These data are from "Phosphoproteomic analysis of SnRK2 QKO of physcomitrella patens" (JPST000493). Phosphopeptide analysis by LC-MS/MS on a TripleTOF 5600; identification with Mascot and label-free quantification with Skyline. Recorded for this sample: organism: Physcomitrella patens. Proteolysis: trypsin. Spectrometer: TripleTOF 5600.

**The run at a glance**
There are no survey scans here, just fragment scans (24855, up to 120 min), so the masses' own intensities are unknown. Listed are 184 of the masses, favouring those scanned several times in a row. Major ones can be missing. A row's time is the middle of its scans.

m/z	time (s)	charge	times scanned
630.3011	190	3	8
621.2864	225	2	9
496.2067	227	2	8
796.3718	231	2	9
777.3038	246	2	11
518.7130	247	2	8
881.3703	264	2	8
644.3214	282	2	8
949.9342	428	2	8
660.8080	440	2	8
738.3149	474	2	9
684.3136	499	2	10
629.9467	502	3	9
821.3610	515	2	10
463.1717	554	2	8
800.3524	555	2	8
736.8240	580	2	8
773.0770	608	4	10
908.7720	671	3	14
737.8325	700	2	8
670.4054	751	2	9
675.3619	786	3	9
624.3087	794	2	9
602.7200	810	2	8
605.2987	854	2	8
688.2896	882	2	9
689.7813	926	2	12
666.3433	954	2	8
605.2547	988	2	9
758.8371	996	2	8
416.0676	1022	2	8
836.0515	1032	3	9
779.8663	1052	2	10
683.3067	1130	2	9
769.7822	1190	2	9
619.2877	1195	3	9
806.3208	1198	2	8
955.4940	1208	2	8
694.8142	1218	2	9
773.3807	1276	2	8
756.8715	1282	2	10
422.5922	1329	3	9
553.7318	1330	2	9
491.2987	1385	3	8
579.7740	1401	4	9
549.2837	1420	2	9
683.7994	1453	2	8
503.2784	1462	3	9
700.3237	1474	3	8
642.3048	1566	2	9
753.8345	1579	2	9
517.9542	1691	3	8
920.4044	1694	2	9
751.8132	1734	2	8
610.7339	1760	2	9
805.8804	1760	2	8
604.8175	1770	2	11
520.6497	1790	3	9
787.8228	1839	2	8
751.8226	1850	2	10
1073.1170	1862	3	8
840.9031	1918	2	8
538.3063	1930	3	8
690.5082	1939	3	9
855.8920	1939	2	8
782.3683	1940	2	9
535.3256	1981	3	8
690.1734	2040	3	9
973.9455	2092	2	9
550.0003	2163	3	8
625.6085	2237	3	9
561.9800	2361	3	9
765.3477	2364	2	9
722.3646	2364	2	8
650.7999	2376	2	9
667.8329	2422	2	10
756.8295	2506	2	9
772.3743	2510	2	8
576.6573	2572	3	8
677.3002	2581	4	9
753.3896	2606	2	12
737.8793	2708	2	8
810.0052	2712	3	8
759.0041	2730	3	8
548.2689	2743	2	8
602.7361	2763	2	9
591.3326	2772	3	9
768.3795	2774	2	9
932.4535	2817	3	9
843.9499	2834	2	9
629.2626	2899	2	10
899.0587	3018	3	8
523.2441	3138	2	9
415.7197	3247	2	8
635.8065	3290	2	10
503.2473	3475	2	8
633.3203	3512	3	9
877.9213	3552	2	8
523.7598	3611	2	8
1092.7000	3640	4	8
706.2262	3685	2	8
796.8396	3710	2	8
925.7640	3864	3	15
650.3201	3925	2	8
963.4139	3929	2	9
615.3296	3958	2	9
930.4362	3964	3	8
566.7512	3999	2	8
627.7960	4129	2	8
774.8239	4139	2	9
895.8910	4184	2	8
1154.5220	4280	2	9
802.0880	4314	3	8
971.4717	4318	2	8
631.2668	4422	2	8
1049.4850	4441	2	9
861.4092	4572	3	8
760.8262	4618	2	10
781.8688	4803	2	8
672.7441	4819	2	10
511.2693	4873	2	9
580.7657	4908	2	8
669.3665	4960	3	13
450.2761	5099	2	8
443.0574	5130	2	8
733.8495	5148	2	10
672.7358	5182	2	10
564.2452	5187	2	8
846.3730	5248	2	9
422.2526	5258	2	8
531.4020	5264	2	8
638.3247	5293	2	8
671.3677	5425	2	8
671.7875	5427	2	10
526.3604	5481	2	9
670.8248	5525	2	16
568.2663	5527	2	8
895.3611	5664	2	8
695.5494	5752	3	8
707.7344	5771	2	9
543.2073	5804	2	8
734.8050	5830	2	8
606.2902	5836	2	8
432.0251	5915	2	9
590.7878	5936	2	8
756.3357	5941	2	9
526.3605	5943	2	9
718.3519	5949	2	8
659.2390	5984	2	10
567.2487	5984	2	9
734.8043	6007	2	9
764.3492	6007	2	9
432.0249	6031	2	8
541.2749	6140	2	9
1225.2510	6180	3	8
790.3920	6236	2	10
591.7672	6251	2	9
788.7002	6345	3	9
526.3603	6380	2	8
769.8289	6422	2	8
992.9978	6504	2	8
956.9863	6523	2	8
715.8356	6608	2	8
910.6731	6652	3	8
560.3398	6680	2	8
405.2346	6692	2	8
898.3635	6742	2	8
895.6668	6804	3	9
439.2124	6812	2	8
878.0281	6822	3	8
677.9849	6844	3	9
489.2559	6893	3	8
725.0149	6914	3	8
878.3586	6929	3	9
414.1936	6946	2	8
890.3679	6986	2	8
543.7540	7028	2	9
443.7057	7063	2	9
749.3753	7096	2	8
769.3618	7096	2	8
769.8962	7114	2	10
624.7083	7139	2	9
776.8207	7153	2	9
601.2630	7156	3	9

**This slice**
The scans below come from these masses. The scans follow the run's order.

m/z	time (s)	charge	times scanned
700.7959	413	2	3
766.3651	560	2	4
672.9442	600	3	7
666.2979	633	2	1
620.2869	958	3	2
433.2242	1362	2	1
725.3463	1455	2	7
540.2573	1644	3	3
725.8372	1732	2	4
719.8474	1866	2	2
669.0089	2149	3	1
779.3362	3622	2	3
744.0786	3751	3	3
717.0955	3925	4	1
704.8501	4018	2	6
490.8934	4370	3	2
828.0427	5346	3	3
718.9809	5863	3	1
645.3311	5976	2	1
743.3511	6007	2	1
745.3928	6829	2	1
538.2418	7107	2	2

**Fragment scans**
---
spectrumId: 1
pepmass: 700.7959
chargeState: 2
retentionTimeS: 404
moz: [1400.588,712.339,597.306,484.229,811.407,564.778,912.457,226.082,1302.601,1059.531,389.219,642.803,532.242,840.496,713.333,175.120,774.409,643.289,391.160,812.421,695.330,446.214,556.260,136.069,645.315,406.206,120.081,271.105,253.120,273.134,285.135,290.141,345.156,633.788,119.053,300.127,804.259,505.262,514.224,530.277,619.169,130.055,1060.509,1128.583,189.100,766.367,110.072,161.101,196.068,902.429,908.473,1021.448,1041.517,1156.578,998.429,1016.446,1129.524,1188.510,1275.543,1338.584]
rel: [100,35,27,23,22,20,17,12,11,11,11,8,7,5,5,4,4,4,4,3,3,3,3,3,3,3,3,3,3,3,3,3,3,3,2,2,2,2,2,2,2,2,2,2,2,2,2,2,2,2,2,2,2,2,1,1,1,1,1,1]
Peak assignments: y1 at 175.120 | y2 at 290.141 | y4 at 484.229 | y5 at 597.306 | y6 at 712.339 | y7 at 811.407 | y7++ at 406.206 | y8 at 912.457 | y9 at 1059.531 | y9-H2O at 1041.517 | y10-H3PO4++ at 564.778 | b4-H3PO4 at 391.160 | precursor at 1400.588 | H immonium at 110.072 | F immonium at 120.081
Interpretation: SSS(+79.97)FTVDIGHDR
Confidence in the match: likely
Other candidates: S(+79.97)SSFTVDIGHDR (unlikely); SS(+79.97)SFTVDIGHDR (unlikely)
The peaks do not settle the modification site.

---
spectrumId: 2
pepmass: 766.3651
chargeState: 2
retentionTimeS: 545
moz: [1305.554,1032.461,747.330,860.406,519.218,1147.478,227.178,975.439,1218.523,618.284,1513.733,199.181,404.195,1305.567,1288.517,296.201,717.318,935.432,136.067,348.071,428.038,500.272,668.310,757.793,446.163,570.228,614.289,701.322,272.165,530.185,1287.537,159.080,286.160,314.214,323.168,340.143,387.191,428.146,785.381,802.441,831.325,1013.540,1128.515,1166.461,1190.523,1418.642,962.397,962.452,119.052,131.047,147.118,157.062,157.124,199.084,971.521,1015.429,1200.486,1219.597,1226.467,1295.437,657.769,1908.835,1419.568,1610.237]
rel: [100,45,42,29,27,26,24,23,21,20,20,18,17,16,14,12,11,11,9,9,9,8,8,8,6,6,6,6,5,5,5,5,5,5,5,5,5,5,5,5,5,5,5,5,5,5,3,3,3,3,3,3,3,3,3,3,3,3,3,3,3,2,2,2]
Peak assignments: y3 at 404.195 | y4 at 519.218 | y5 at 618.284 | y6 at 747.330 | y7 at 860.406 | y8 at 975.439 | y9 at 1032.461 | y10 at 1147.478 | y11 at 1218.523 | y12 at 1305.554 | y13 at 1418.642 | b2 at 227.178 | b5 at 500.272 | y9-NH3 at 1015.429 | y12-H2O at 1287.537 | y12-NH3 at 1288.517 | y13-NH3++ at 701.322 | b3-H2O at 296.201 | a2 at 199.181 | internal-LSAD at 387.191
Interpretation: LLSADGDIEVDRND
Confidence in the match: confident
Other candidates: none in contention

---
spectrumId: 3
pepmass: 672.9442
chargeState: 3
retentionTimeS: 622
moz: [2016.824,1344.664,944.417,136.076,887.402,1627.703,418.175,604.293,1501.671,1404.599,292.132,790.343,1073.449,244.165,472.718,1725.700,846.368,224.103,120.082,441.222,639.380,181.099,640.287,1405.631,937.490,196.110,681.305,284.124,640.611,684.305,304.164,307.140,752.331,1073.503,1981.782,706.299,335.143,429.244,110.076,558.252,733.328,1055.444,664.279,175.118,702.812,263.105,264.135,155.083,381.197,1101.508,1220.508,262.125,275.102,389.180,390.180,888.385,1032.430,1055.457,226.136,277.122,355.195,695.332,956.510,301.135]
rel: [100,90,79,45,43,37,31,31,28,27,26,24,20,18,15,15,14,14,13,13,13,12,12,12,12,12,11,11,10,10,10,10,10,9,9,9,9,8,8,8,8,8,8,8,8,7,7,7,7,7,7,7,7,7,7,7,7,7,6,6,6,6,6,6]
Peak assignments: y1 at 175.118 | y2 at 304.164 | y3 at 441.222 | y4 at 604.293 | y5 at 733.328 | y6 at 790.343 | y7 at 887.402 | y8 at 944.417 | y8++ at 472.718 | y9 at 1073.449 | y12 at 1404.599 | y12++ at 702.812 | y13 at 1501.671 | y15 at 1725.700 | b2 at 292.132 | y9-H2O at 1055.457 | y15-H3PO4 at 1627.703 | b2-NH3 at 275.102 | b4-H3PO4 at 418.175 | b8-H3PO4 at 846.368 | b10-H3PO4 at 1032.430 | a2 at 264.135 | precursor-H3PO4+++ at 640.287 | precursor at 2016.824 | internal-GP at 155.083 | internal-EGP at 284.124 | F immonium at 120.082 | Y immonium at 136.076
Interpretation: YQGS(+79.97)PPSFEGPGEYHER
Confidence in the match: confident
Other candidates: none in contention

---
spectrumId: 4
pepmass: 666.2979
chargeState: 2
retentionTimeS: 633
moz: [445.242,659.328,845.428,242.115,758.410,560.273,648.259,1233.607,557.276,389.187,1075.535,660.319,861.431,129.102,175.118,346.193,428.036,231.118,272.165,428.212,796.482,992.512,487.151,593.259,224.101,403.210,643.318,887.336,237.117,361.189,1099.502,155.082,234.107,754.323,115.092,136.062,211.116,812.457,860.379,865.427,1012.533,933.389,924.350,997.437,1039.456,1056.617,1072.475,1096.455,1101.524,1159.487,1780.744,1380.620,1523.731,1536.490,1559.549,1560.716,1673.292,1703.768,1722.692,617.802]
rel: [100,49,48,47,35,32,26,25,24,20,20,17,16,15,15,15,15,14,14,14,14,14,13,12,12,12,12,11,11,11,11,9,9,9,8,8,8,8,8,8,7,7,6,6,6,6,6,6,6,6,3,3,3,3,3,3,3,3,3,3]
Peak assignments: y4 at 445.242 | y5 at 560.273 | y6 at 659.328 | y7 at 758.410 | y8 at 845.428 | y9 at 992.512 | b4 at 487.151 | y1-H2O at 129.102 | y4-NH3 at 428.212 | y10-H3PO4 at 1075.535 | b3-H3PO4 at 242.115 | b4-H3PO4 at 389.187 | b7-H2O at 754.323
Interpretation: SAT(+79.97)FSVVDPNSK
Confidence in the match: likely
Other candidates: S(+79.97)ATFSVVDPNSK (unlikely)
The peaks do not settle the modification site.

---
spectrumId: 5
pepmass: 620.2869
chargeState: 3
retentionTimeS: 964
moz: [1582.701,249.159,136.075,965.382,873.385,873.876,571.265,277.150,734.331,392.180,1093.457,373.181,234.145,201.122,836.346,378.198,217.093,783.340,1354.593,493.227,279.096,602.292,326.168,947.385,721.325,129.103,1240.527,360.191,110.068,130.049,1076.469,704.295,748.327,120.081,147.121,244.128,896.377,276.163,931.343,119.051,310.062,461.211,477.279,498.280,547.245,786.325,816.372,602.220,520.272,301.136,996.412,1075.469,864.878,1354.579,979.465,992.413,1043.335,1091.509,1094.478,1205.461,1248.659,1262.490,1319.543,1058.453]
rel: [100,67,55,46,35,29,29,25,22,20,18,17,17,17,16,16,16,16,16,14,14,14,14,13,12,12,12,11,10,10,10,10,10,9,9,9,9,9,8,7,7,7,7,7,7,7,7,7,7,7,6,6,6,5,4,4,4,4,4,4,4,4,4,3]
Peak assignments: y2 at 234.145 | y4 at 378.198 | y5 at 493.227 | y7 at 721.325 | y8 at 836.346 | y9 at 965.382 | y10 at 1093.457 | y10++ at 547.245 | y11 at 1240.527 | y12 at 1354.593 | y13++ at 734.331 | y14 at 1582.701 | y15++ at 873.385 | b2 at 277.150 | b3 at 392.180 | y1-H2O at 129.103 | y4-H2O at 360.191 | y7-NH3 at 704.295 | y9-H2O at 947.385 | y10-H2O at 1075.469 | y10-NH3 at 1076.469 | y14-NH3++ at 783.340 | y15-NH3++ at 864.878 | b5-NH3 at 602.292 | a2 at 249.159 | internal-YD at 279.096 | F immonium at 120.081 | Y immonium at 136.075
Interpretation: LYDLNFKEDNNDGSSK
Confidence in the match: confident
Other candidates: none in contention

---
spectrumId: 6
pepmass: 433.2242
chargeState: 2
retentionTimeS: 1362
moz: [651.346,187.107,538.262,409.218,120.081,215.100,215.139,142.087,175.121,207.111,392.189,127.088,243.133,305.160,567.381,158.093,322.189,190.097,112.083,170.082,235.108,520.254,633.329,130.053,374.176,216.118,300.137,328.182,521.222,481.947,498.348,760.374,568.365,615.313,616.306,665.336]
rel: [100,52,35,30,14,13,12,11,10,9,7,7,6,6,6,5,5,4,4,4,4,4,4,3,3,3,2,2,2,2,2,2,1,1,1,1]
Peak assignments: y1 at 175.121 | y2 at 322.189 | y3 at 409.218 | y4 at 538.262 | y5 at 651.346 | b2 at 215.100 | b3 at 328.182 | y1-NH3 at 158.093 | y2-NH3 at 305.160 | y3-NH3 at 392.189 | y4-H2O at 520.254 | y5-H2O at 633.329 | a2 at 187.107 | internal-SF-CO at 207.111 | internal-LE-CO at 215.139 | internal-SF at 235.108 | internal-LE at 243.133 | F immonium at 120.081
Interpretation: DVLESFR
Confidence in the match: probable
Other candidates: none in contention

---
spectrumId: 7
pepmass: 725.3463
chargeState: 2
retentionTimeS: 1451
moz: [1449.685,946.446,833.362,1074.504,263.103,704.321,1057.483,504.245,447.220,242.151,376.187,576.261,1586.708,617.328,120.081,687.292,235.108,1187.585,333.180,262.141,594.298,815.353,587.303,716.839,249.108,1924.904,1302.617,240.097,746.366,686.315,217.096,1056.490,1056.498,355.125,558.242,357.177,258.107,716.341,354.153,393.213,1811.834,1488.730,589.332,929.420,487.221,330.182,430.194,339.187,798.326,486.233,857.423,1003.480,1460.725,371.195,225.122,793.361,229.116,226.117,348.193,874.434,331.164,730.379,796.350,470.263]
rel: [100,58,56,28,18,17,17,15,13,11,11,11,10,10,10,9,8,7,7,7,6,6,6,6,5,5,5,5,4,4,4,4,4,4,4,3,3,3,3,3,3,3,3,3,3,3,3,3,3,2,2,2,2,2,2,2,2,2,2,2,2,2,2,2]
Peak assignments: y2 at 262.141 | y3 at 333.180 | y4 at 447.220 | y5 at 576.261 | y6 at 704.321 | y7 at 833.362 | y8 at 946.446 | y9 at 1074.504 | y10 at 1187.585 | y10++ at 594.298 | y11 at 1302.617 | b2 at 263.103 | b3 at 376.187 | b4 at 504.245 | b5 at 617.328 | b6 at 746.366 | b7 at 874.434 | b8 at 1003.480 | y4-NH3 at 430.194 | y6-H2O at 686.315 | y6-NH3 at 687.292 | y7-H2O at 815.353 | y8-NH3 at 929.420 | y9-H2O at 1056.498 | y9-NH3 at 1057.483 | b4-H2O at 486.233 | b4-NH3 at 487.221 | a2 at 235.108 | a3 at 348.193 | a5 at 589.332 | precursor-H2O++ at 716.341 | precursor-NH3++ at 716.839 | precursor at 1449.685 | internal-DI at 229.116 | internal-EQ-H2O at 240.097 | internal-IQ at 242.151 | internal-EQ at 258.107 | internal-DIQ at 357.177 | internal-QLE at 371.195 | internal-DIQL at 470.263 | F immonium at 120.081
Interpretation: FDIQLEQENADK
Confidence in the match: confident
Other candidates: none in contention

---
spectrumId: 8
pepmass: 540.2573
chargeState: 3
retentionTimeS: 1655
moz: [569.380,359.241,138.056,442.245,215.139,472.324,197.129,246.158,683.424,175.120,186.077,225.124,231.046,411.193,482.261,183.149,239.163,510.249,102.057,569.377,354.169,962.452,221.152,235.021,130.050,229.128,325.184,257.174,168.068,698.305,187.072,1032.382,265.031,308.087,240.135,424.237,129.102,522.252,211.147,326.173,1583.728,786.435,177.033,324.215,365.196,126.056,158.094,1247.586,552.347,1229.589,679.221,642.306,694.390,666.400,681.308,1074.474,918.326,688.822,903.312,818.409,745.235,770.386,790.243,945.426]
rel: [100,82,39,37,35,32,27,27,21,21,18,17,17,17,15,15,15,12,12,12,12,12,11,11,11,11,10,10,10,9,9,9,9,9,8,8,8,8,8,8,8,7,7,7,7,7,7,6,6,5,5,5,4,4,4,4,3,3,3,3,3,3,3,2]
Peak assignments: y1 at 175.120 | y2 at 246.158 | y3 at 359.241 | y4 at 472.324 | y5 at 569.377 | y6 at 683.424 | y9 at 1247.586 | y10++ at 688.822 | y1-NH3 at 158.094 | y2-NH3 at 229.128 | y5-NH3 at 552.347 | y6-NH3 at 666.400 | y7-NH3 at 1074.474 | b2-H2O at 225.124 | b3-H2O at 354.169 | b4-H2O at 411.193 | b5-H2O at 510.249 | b6-H2O at 918.326 | b7-H2O at 1032.382 | a1 at 102.057 | a2 at 215.139 | internal-PI-CO at 183.149 | internal-EG at 187.072 | internal-PI at 211.147 | internal-GVC(+305.07)N at 679.221
Interpretation: ELEGVC(+305.07)NPIIAR
Confidence in the match: probable
Other candidates: none in contention

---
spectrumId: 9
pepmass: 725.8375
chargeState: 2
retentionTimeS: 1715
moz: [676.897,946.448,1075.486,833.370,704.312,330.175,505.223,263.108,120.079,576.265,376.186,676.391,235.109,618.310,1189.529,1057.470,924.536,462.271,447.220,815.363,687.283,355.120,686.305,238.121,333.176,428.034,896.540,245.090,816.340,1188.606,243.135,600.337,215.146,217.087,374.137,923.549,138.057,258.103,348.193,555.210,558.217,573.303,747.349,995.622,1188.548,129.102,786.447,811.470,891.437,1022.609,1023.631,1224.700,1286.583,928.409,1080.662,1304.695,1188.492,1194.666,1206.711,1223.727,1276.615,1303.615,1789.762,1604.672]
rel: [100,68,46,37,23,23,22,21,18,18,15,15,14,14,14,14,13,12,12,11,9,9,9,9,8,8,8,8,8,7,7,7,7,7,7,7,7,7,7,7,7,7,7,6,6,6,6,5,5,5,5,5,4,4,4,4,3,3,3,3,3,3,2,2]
Against scan 7, this peptide measures about 0.98 Da heavier. Recurring here: that scan's b3, y3, y4, y5, y6, y7 and y8. Moved by the same mass: scan 7's b4 to 505.223, b5 to 618.310, b6 to 747.349, y9 to 1075.486, y11 to 1303.615.
Peak assignments: y3 at 333.176 | y4 at 447.220 | y5 at 576.265 | y6 at 704.312 | y7 at 833.370 | y8 at 946.448 | y9 at 1075.486 | y11 at 1303.615 | b3 at 376.186 | b4 at 505.223 | b5 at 618.310 | b6 at 747.349 | b10 at 1189.529 | y1-H2O at 129.102 | y6-H2O at 686.305 | y6-NH3 at 687.283 | y7-H2O at 815.363 | y7-NH3 at 816.340 | y9-H2O at 1057.470 | y11-NH3 at 1286.583 | b2-H2O at 245.090 | a2 at 235.109 | a3 at 348.193 | internal-IQ(+0.98) at 243.135 | F immonium at 120.079
Interpretation: FDIQ(+0.98)LEQENADK
Confidence in the match: confident
Other candidates: none in contention

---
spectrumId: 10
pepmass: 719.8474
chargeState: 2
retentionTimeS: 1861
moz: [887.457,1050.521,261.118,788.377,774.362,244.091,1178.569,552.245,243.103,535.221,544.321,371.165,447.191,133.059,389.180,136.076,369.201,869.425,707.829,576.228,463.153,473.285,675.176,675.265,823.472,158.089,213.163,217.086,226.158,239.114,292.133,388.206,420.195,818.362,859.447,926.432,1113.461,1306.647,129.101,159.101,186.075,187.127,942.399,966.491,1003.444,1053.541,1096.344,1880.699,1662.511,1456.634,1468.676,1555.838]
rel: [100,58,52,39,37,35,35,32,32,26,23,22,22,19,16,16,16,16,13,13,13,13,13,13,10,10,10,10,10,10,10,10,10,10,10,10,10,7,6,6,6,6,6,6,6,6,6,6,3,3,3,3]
Peak assignments: y1 at 133.059 | y2 at 261.118 | y3 at 389.180 | y4 at 552.245 | y9 at 1113.461 | b2 at 213.163 | b4 at 473.285 | b5 at 544.321 | b7 at 788.377 | b8 at 887.457 | b9 at 1050.521 | b10 at 1178.569 | b11 at 1306.647 | y2-NH3 at 244.091 | y4-NH3 at 535.221 | internal-YQ at 292.133 | internal-LM(+15.99)AD at 447.191 | internal-M(+15.99)ADE at 463.153 | Y immonium at 136.076
Interpretation: IVLM(+15.99)ADEVYQQN
Confidence in the match: confident
Other candidates: none in contention

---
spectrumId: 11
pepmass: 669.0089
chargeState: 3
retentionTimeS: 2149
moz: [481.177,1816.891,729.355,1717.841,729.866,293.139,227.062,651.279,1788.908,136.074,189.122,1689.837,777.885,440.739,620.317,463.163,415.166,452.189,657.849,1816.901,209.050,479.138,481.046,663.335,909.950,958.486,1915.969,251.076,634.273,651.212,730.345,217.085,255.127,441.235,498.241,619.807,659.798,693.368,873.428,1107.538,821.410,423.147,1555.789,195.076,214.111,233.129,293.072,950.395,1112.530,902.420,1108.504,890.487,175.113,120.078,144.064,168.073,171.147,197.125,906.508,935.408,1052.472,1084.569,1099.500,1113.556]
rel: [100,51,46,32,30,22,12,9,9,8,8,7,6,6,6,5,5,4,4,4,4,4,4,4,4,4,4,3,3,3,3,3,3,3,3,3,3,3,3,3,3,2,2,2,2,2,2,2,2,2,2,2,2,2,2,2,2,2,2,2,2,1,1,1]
Peak assignments: y2 at 189.122 | y6 at 663.335 | b13++ at 729.355 | b14++ at 777.885 | b15 at 1717.841 | b16 at 1816.901 | b17 at 1915.969 | b17++ at 958.486 | b7-NH3 at 873.428 | a15 at 1689.837 | a16 at 1788.908 | Y immonium at 136.074
Interpretation: GYLEDRRPAANVDPYVVA
Confidence in the match: possible
Other candidates: none in contention

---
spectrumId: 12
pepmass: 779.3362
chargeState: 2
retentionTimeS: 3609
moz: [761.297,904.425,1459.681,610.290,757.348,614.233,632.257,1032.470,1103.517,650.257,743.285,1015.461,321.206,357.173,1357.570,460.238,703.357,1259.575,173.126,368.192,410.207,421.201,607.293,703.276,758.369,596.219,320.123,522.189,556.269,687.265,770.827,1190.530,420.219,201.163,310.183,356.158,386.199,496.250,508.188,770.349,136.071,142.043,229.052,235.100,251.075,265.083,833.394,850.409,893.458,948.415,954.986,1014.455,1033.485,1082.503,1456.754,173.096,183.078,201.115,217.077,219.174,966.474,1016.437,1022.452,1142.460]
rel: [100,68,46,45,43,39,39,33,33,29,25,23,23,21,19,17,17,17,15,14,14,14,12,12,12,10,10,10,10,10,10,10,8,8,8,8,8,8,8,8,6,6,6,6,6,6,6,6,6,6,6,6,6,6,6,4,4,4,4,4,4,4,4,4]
Peak assignments: y5 at 610.290 | y6 at 757.348 | y7 at 904.425 | y8 at 1032.470 | y9 at 1103.517 | y10 at 1190.530 | y11 at 1357.570 | y3-NH3 at 421.201 | y8-H2O at 1014.455 | y8-NH3 at 1015.461 | y11-H3PO4 at 1259.575 | b4-H3PO4 at 357.173 | b5-H2O at 508.188 | b6-H3PO4 at 556.269 | b8-H3PO4 at 850.409 | b10-H3PO4 at 1022.452 | a2 at 173.126 | precursor-NH3++ at 770.827 | internal-FGD at 320.123
Interpretation: SIS(+79.97)SAQFFGDQYK
Confidence in the match: likely
Other candidates: S(+79.97)ISSAQFFGDQYK (unlikely); SISS(+79.97)AQFFGDQYK (unlikely)
The peaks do not settle the modification site.

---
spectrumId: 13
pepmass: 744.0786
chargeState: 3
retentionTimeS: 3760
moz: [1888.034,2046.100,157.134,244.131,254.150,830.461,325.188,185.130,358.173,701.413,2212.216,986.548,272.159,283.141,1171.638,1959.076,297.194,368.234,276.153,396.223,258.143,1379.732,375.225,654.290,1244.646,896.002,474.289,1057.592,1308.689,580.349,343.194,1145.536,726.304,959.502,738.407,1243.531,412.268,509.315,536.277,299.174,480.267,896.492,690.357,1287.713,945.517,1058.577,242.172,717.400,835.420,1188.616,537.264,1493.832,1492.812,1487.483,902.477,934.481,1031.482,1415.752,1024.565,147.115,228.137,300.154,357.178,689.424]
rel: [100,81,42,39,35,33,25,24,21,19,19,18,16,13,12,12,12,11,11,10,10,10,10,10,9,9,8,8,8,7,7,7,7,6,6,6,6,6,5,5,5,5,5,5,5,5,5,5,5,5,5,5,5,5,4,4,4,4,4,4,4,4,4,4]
Peak assignments: y1 at 147.115 | y2 at 276.153 | y3 at 375.225 | y4 at 474.289 | y7 at 701.413 | y8 at 830.461 | y10 at 986.548 | y11 at 1057.592 | y12 at 1171.638 | y13 at 1308.689 | y14 at 1379.732 | y14++ at 690.357 | y15 at 1492.812 | y18++ at 896.002 | y19 at 1888.034 | y20 at 1959.076 | y21 at 2046.100 | b2 at 185.130 | b3 at 272.159 | b4 at 343.194 | b8 at 738.407 | y2-H2O at 258.143 | b3-H2O at 254.150 | b4-H2O at 325.188 | a2 at 157.134 | internal-PAN at 283.141 | internal-ANL at 299.174 | internal-AGVE at 357.178 | internal-PANL at 396.223 | internal-PANLIA at 580.349
Interpretation: ALSAPANLIAHNAGVEGAVVVEK
Confidence in the match: confident
Other candidates: none in contention

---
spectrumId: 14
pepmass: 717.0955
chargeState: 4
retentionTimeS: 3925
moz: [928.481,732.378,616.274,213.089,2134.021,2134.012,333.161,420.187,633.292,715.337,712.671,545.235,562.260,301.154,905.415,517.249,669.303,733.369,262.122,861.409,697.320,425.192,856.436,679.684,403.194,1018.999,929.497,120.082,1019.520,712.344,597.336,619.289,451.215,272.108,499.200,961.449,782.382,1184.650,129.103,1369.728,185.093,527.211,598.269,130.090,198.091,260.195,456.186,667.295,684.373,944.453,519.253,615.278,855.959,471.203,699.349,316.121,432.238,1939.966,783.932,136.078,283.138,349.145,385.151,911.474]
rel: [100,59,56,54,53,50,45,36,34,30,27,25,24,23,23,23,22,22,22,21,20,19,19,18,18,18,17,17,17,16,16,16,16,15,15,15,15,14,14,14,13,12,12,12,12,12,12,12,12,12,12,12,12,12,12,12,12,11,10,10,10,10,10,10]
Peak assignments: y2 at 260.195 | y5 at 597.336 | y6 at 684.373 | y8 at 928.481 | y11 at 1184.650 | y13 at 1369.728 | y16++ at 861.409 | y18++ at 961.449 | y20 at 2134.012 | b4 at 301.154 | b6 at 562.260 | b7 at 633.292 | b8 at 732.378 | b10 at 944.453 | y1-H2O at 129.103 | y8-NH3 at 911.474 | y14-H2O++ at 733.369 | b4-H2O at 283.138 | b6-NH3 at 545.235 | b7-H2O at 615.278 | b7-NH3 at 616.274 | b8-NH3 at 715.337 | internal-PD-CO at 185.093 | internal-PD at 213.089 | internal-NF at 262.122 | internal-SNFA at 420.187 | internal-PFSHAE at 669.303 | F immonium at 120.082
Interpretation: GGVSNFAVPDLSGT(+79.97)NGQGAKPFSHAEIK
Confidence in the match: likely
Other candidates: GGVSNFAVPDLS(+79.97)GTNGQGAKPFSHAEIK (unlikely)
The peaks do not settle the modification site.

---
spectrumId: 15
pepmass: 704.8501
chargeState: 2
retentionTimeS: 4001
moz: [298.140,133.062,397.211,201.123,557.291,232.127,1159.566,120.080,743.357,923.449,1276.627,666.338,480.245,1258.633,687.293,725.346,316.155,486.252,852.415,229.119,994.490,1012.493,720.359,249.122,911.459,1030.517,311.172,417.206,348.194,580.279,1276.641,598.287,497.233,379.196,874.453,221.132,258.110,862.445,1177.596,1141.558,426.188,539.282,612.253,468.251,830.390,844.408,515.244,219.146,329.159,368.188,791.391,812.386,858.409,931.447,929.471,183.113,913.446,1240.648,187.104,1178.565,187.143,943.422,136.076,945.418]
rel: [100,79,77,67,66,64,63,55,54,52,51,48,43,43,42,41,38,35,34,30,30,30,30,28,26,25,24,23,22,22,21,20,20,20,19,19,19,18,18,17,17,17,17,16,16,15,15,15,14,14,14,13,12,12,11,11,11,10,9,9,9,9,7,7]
Peak assignments: y1 at 133.062 | y2 at 232.127 | y3 at 379.196 | y4 at 480.245 | y6 at 666.338 | y8 at 852.415 | y9 at 923.449 | y10 at 994.490 | b2 at 229.119 | b3 at 316.155 | b5 at 486.252 | b6 at 557.291 | b8 at 743.357 | b9 at 830.390 | b10 at 929.471 | b11 at 1030.517 | b12 at 1177.596 | b13 at 1276.641 | b3-H2O at 298.140 | b4-H2O at 397.211 | b5-H2O at 468.251 | b6-H2O at 539.282 | b8-H2O at 725.346 | b9-H2O at 812.386 | b10-H2O at 911.459 | b11-H2O at 1012.493 | b12-H2O at 1159.566 | b13-H2O at 1258.633 | a2 at 201.123 | internal-TF at 249.122 | internal-AGE at 258.110 | internal-VTF at 348.194 | F immonium at 120.080
Interpretation: DISVAAGESVTFVN
Confidence in the match: confident
Other candidates: none in contention

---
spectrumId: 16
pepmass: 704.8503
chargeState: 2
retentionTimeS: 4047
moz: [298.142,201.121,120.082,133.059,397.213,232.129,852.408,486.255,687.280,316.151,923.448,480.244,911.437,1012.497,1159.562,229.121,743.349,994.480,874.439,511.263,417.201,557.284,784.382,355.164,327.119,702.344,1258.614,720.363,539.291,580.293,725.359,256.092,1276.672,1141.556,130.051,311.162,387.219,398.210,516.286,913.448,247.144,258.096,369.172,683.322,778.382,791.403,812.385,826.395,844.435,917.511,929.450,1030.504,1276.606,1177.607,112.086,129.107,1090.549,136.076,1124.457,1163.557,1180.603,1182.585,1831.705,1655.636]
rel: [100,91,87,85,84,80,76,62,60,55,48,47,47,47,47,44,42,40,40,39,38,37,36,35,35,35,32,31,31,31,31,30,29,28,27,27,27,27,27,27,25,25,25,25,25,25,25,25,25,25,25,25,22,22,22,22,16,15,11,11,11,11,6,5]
Same precursor as scan 15. The peaks in common include that scan's b10, b11, y1, y2, y4, y8, y9 and y10.
Peak assignments: y1 at 133.059 | y2 at 232.129 | y4 at 480.244 | y8 at 852.408 | y9 at 923.448 | y10 at 994.480 | y12 at 1180.603 | b2 at 229.121 | b3 at 316.151 | b5 at 486.255 | b6 at 557.284 | b8 at 743.349 | b10 at 929.450 | b11 at 1030.504 | y12-NH3 at 1163.557 | b3-H2O at 298.142 | b4-H2O at 397.213 | b6-H2O at 539.291 | b8-H2O at 725.359 | b9-H2O at 812.385 | b10-H2O at 911.437 | b11-H2O at 1012.497 | b12-H2O at 1159.562 | b13-H2O at 1258.614 | a2 at 201.121 | internal-FV at 247.144 | F immonium at 120.082
Interpretation: DISVAAGESVTFVN
Confidence in the match: confident
Other candidates: none in contention

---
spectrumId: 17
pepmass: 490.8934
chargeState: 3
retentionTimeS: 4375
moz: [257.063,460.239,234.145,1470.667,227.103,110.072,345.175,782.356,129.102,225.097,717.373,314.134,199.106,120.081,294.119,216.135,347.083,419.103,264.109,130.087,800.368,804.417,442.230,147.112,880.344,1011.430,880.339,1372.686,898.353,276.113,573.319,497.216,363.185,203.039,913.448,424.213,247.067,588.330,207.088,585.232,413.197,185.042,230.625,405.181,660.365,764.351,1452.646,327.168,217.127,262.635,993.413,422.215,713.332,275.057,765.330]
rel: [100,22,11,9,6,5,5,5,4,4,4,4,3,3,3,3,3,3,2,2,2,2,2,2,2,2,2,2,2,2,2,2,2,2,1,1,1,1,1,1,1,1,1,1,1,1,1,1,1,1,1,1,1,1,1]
Peak assignments: y1 at 147.112 | y2 at 234.145 | y3 at 363.185 | y4 at 460.239 | y4++ at 230.625 | y5 at 573.319 | y6 at 660.365 | y7 at 717.373 | y8 at 804.417 | b2 at 216.135 | b8 at 898.353 | b9 at 1011.430 | y1-H2O at 129.102 | y1-NH3 at 130.087 | y3-H2O at 345.175 | y4-H2O at 442.230 | b2-NH3 at 199.106 | b4-H3PO4 at 422.215 | b7-H3PO4 at 713.332 | b8-H3PO4 at 800.368 | b8-H2O at 880.339 | b9-H3PO4 at 913.448 | b9-H2O at 993.413 | b9-H2O++ at 497.216 | precursor at 1470.667 | internal-PES at 314.134 | H immonium at 110.072 | F immonium at 120.081
Interpretation: KSHS(+79.97)FSGSIPESK
Confidence in the match: possible
Other candidates: KS(+79.97)HSFSGSIPESK (possible)
The peaks do not settle the modification site.

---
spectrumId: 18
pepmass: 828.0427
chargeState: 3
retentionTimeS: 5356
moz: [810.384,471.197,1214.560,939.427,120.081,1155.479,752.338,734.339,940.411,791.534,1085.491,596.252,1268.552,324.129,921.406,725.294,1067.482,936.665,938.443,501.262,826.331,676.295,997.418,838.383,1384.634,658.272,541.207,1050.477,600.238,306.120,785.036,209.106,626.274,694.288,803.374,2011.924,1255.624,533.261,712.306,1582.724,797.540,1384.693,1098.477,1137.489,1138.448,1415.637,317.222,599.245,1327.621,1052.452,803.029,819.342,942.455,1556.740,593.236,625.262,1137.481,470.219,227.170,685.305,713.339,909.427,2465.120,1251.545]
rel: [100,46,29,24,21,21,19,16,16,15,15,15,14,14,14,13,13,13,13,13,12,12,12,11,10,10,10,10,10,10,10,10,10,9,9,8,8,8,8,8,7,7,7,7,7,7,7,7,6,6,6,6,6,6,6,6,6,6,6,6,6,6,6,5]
Peak assignments: y3 at 317.222 | y4 at 725.294 | y5 at 838.383 | y6 at 939.427 | y6++ at 470.219 | y7 at 1067.482 | y8 at 1214.560 | y9 at 1327.621 | y10 at 1384.634 | y17 at 2011.924 | y19++ at 1137.489 | b2 at 209.106 | b3 at 324.129 | b4 at 471.197 | b6 at 625.262 | b7 at 712.306 | b10 at 997.418 | b11 at 1098.477 | b12 at 1155.479 | b13 at 1268.552 | b14 at 1415.637 | y6-H2O at 921.406 | y7-NH3 at 1050.477 | y11-H2O++ at 734.339 | b3-H2O at 306.120 | b7-H2O at 694.288 | b12-H2O at 1137.481 | b12-NH3 at 1138.448 | b13-NH3 at 1251.545 | b13-NH3++ at 626.274 | F immonium at 120.081
Interpretation: HADFPGSNNGTGLFQTIC(+305.07)GLK
Confidence in the match: probable
Other candidates: none in contention

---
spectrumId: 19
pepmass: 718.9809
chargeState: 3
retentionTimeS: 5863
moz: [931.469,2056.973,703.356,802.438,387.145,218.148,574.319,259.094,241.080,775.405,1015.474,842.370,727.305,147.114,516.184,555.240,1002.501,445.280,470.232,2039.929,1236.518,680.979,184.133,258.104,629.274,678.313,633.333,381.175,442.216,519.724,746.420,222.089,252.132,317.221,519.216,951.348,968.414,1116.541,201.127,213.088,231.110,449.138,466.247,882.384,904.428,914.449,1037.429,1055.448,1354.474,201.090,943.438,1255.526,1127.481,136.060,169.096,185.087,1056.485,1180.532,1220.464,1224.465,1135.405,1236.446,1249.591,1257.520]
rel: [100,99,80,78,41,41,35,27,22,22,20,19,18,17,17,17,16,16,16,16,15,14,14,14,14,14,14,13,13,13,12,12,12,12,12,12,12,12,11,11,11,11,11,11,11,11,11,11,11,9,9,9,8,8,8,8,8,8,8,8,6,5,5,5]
Peak assignments: y1 at 147.114 | y2 at 218.148 | y3 at 317.221 | y4 at 445.280 | y5 at 574.319 | y6 at 703.356 | y7 at 802.438 | y8 at 931.469 | y8++ at 466.247 | y9 at 1002.501 | y18+++ at 629.274 | b2 at 169.096 | b5 at 470.232 | b9 at 842.370 | b13 at 1224.465 | y2-NH3 at 201.127 | y8-NH3 at 914.449 | b3-H2O at 252.132 | b11-H3PO4 at 968.414 | b12-H3PO4 at 1055.448 | b12-H2O at 1135.405 | b14-H3PO4 at 1255.526 | internal-AE at 201.090 | internal-EE at 259.094
Interpretation: APTAESNGNGS(+79.97)SAEVEEQVAK
Confidence in the match: likely
Other candidates: APTAES(+79.97)NGNGSSAEVEEQVAK (unlikely); APTAESNGNGSS(+79.97)AEVEEQVAK (unlikely)
The peaks do not settle the modification site.

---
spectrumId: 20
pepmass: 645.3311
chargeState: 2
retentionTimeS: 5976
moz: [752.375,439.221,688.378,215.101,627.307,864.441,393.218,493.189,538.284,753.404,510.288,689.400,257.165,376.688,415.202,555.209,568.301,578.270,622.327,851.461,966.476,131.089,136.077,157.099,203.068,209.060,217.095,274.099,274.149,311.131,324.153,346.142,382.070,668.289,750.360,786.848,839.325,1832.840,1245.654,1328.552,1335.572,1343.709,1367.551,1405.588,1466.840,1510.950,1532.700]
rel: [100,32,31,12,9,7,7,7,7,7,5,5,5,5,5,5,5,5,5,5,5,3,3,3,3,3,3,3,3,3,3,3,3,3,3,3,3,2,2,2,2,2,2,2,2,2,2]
Peak assignments: y4 at 568.301 | y6 at 752.375 | y6++ at 376.688 | y7 at 851.461 | y8 at 966.476 | b4 at 439.221 | b5 at 538.284 | y2-NH3 at 257.165 | y6-CH4SO at 688.378 | internal-VD at 215.101 | internal-PSFM(+15.99)V at 578.270
Interpretation: (-17.03)-QIVDVPSFM(+15.99)VR
Confidence in the match: probable
Other candidates: none in contention

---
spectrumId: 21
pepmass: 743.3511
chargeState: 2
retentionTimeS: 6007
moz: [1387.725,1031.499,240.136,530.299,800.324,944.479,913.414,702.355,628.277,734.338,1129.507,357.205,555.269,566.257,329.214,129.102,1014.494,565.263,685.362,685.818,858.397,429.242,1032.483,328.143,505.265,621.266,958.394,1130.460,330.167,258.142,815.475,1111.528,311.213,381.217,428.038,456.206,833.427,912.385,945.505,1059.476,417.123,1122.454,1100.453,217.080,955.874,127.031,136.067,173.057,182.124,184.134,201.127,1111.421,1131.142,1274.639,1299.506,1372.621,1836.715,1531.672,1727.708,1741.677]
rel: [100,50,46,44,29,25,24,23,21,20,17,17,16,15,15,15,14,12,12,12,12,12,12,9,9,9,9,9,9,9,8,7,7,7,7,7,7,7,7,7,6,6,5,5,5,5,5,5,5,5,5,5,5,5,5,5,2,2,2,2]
Peak assignments: y5 at 628.277 | y7 at 800.324 | y8 at 913.414 | y10 at 1129.507 | y13 at 1372.621 | b2 at 201.127 | b3 at 258.142 | y1-H2O at 129.102 | y5-H3PO4 at 530.299 | y7-H3PO4 at 702.355 | y9-H3PO4 at 944.479 | y10-H3PO4 at 1031.499 | y13-H3PO4 at 1274.639 | b3-H2O at 240.136 | b6-H2O at 555.269 | precursor-H2O++ at 734.338 | internal-GD at 173.057 | internal-SE at 217.080 | internal-SEL at 330.167
Interpretation: LSGVSELGDTGRS(+79.97)K
Confidence in the match: probable
Other candidates: LSGVSELGDT(+79.97)GRSK (unlikely)
The peaks do not settle the modification site.

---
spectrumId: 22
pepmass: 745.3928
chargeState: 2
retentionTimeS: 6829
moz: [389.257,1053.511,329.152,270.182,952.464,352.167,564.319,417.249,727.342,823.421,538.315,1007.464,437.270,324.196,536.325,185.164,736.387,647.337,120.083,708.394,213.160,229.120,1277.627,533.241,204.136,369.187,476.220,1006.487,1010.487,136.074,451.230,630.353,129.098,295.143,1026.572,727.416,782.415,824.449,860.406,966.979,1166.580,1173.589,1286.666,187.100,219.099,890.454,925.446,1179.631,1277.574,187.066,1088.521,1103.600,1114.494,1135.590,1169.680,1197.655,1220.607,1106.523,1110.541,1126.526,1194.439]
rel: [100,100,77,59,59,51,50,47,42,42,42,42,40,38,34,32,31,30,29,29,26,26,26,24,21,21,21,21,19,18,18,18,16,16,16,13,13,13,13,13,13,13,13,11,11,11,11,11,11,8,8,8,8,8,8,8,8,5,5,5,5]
Peak assignments: y2 at 204.136 | y6 at 708.394 | y7 at 823.421 | y8 at 952.464 | y9 at 1053.511 | y10 at 1166.580 | b3 at 324.196 | b4 at 437.270 | b5 at 538.315 | b9 at 1010.487 | b10 at 1173.589 | b11 at 1286.666 | precursor-H2O++ at 736.387 | Y immonium at 136.074
Interpretation: (-17.03)-QVILTEDVEYLGK
Confidence in the match: confident
Other candidates: none in contention

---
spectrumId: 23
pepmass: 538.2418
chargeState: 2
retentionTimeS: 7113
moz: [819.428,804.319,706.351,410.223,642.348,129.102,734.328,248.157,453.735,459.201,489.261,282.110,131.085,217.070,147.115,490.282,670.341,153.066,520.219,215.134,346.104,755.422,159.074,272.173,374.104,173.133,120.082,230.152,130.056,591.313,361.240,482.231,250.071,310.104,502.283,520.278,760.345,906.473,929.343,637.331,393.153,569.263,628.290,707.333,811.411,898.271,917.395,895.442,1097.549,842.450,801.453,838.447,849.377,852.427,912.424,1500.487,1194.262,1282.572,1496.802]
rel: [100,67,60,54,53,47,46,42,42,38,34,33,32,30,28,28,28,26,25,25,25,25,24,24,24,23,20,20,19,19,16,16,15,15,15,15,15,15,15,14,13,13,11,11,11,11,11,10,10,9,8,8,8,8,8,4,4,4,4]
Peak assignments: y1 at 147.115 | y2 at 248.157 | y3 at 361.240 | y4 at 490.282 | y6 at 804.319 | y7 at 917.395 | y7++ at 459.201 | b2 at 159.074 | b8 at 929.343 | y1-H2O at 129.102 | y2-H2O at 230.152 | y6-H3PO4 at 706.351 | y7-H3PO4 at 819.428 | y7-H3PO4++ at 410.223 | y8-H3PO4++ at 453.735
Interpretation: ASLS(+79.97)M(+15.99)ELTK
Confidence in the match: confident
Other candidates: none in contention

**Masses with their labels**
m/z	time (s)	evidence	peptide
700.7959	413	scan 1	SSS(+79.97)FTVDIGHDR (site uncertain)
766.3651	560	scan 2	LLSADGDIEVDRND
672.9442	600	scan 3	YQGS(+79.97)PPSFEGPGEYHER
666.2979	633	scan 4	SAT(+79.97)FSVVDPNSK (site uncertain)
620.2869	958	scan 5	LYDLNFKEDNNDGSSK
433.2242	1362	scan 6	DVLESFR
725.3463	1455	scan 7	FDIQLEQENADK
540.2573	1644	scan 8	ELEGVC(+305.07)NPIIAR
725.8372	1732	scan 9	FDIQ(+0.98)LEQENADK
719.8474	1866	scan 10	IVLM(+15.99)ADEVYQQN
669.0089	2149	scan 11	GYLEDRRPAANVDPYVVA (uncertain)
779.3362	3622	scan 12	SIS(+79.97)SAQFFGDQYK (site uncertain)
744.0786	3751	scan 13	ALSAPANLIAHNAGVEGAVVVEK
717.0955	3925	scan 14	GGVSNFAVPDLSGT(+79.97)NGQGAKPFSHAEIK (site uncertain)
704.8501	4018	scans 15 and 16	DISVAAGESVTFVN
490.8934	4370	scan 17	KSHS(+79.97)FSGSIPESK (site uncertain)
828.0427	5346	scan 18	HADFPGSNNGTGLFQTIC(+305.07)GLK
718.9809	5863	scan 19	APTAESNGNGS(+79.97)SAEVEEQVAK (site uncertain)
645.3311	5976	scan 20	(-17.03)-QIVDVPSFM(+15.99)VR
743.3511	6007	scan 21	LSGVSELGDTGRS(+79.97)K (site uncertain)
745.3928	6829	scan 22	(-17.03)-QVILTEDVEYLGK
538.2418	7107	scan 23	ASLS(+79.97)M(+15.99)ELTK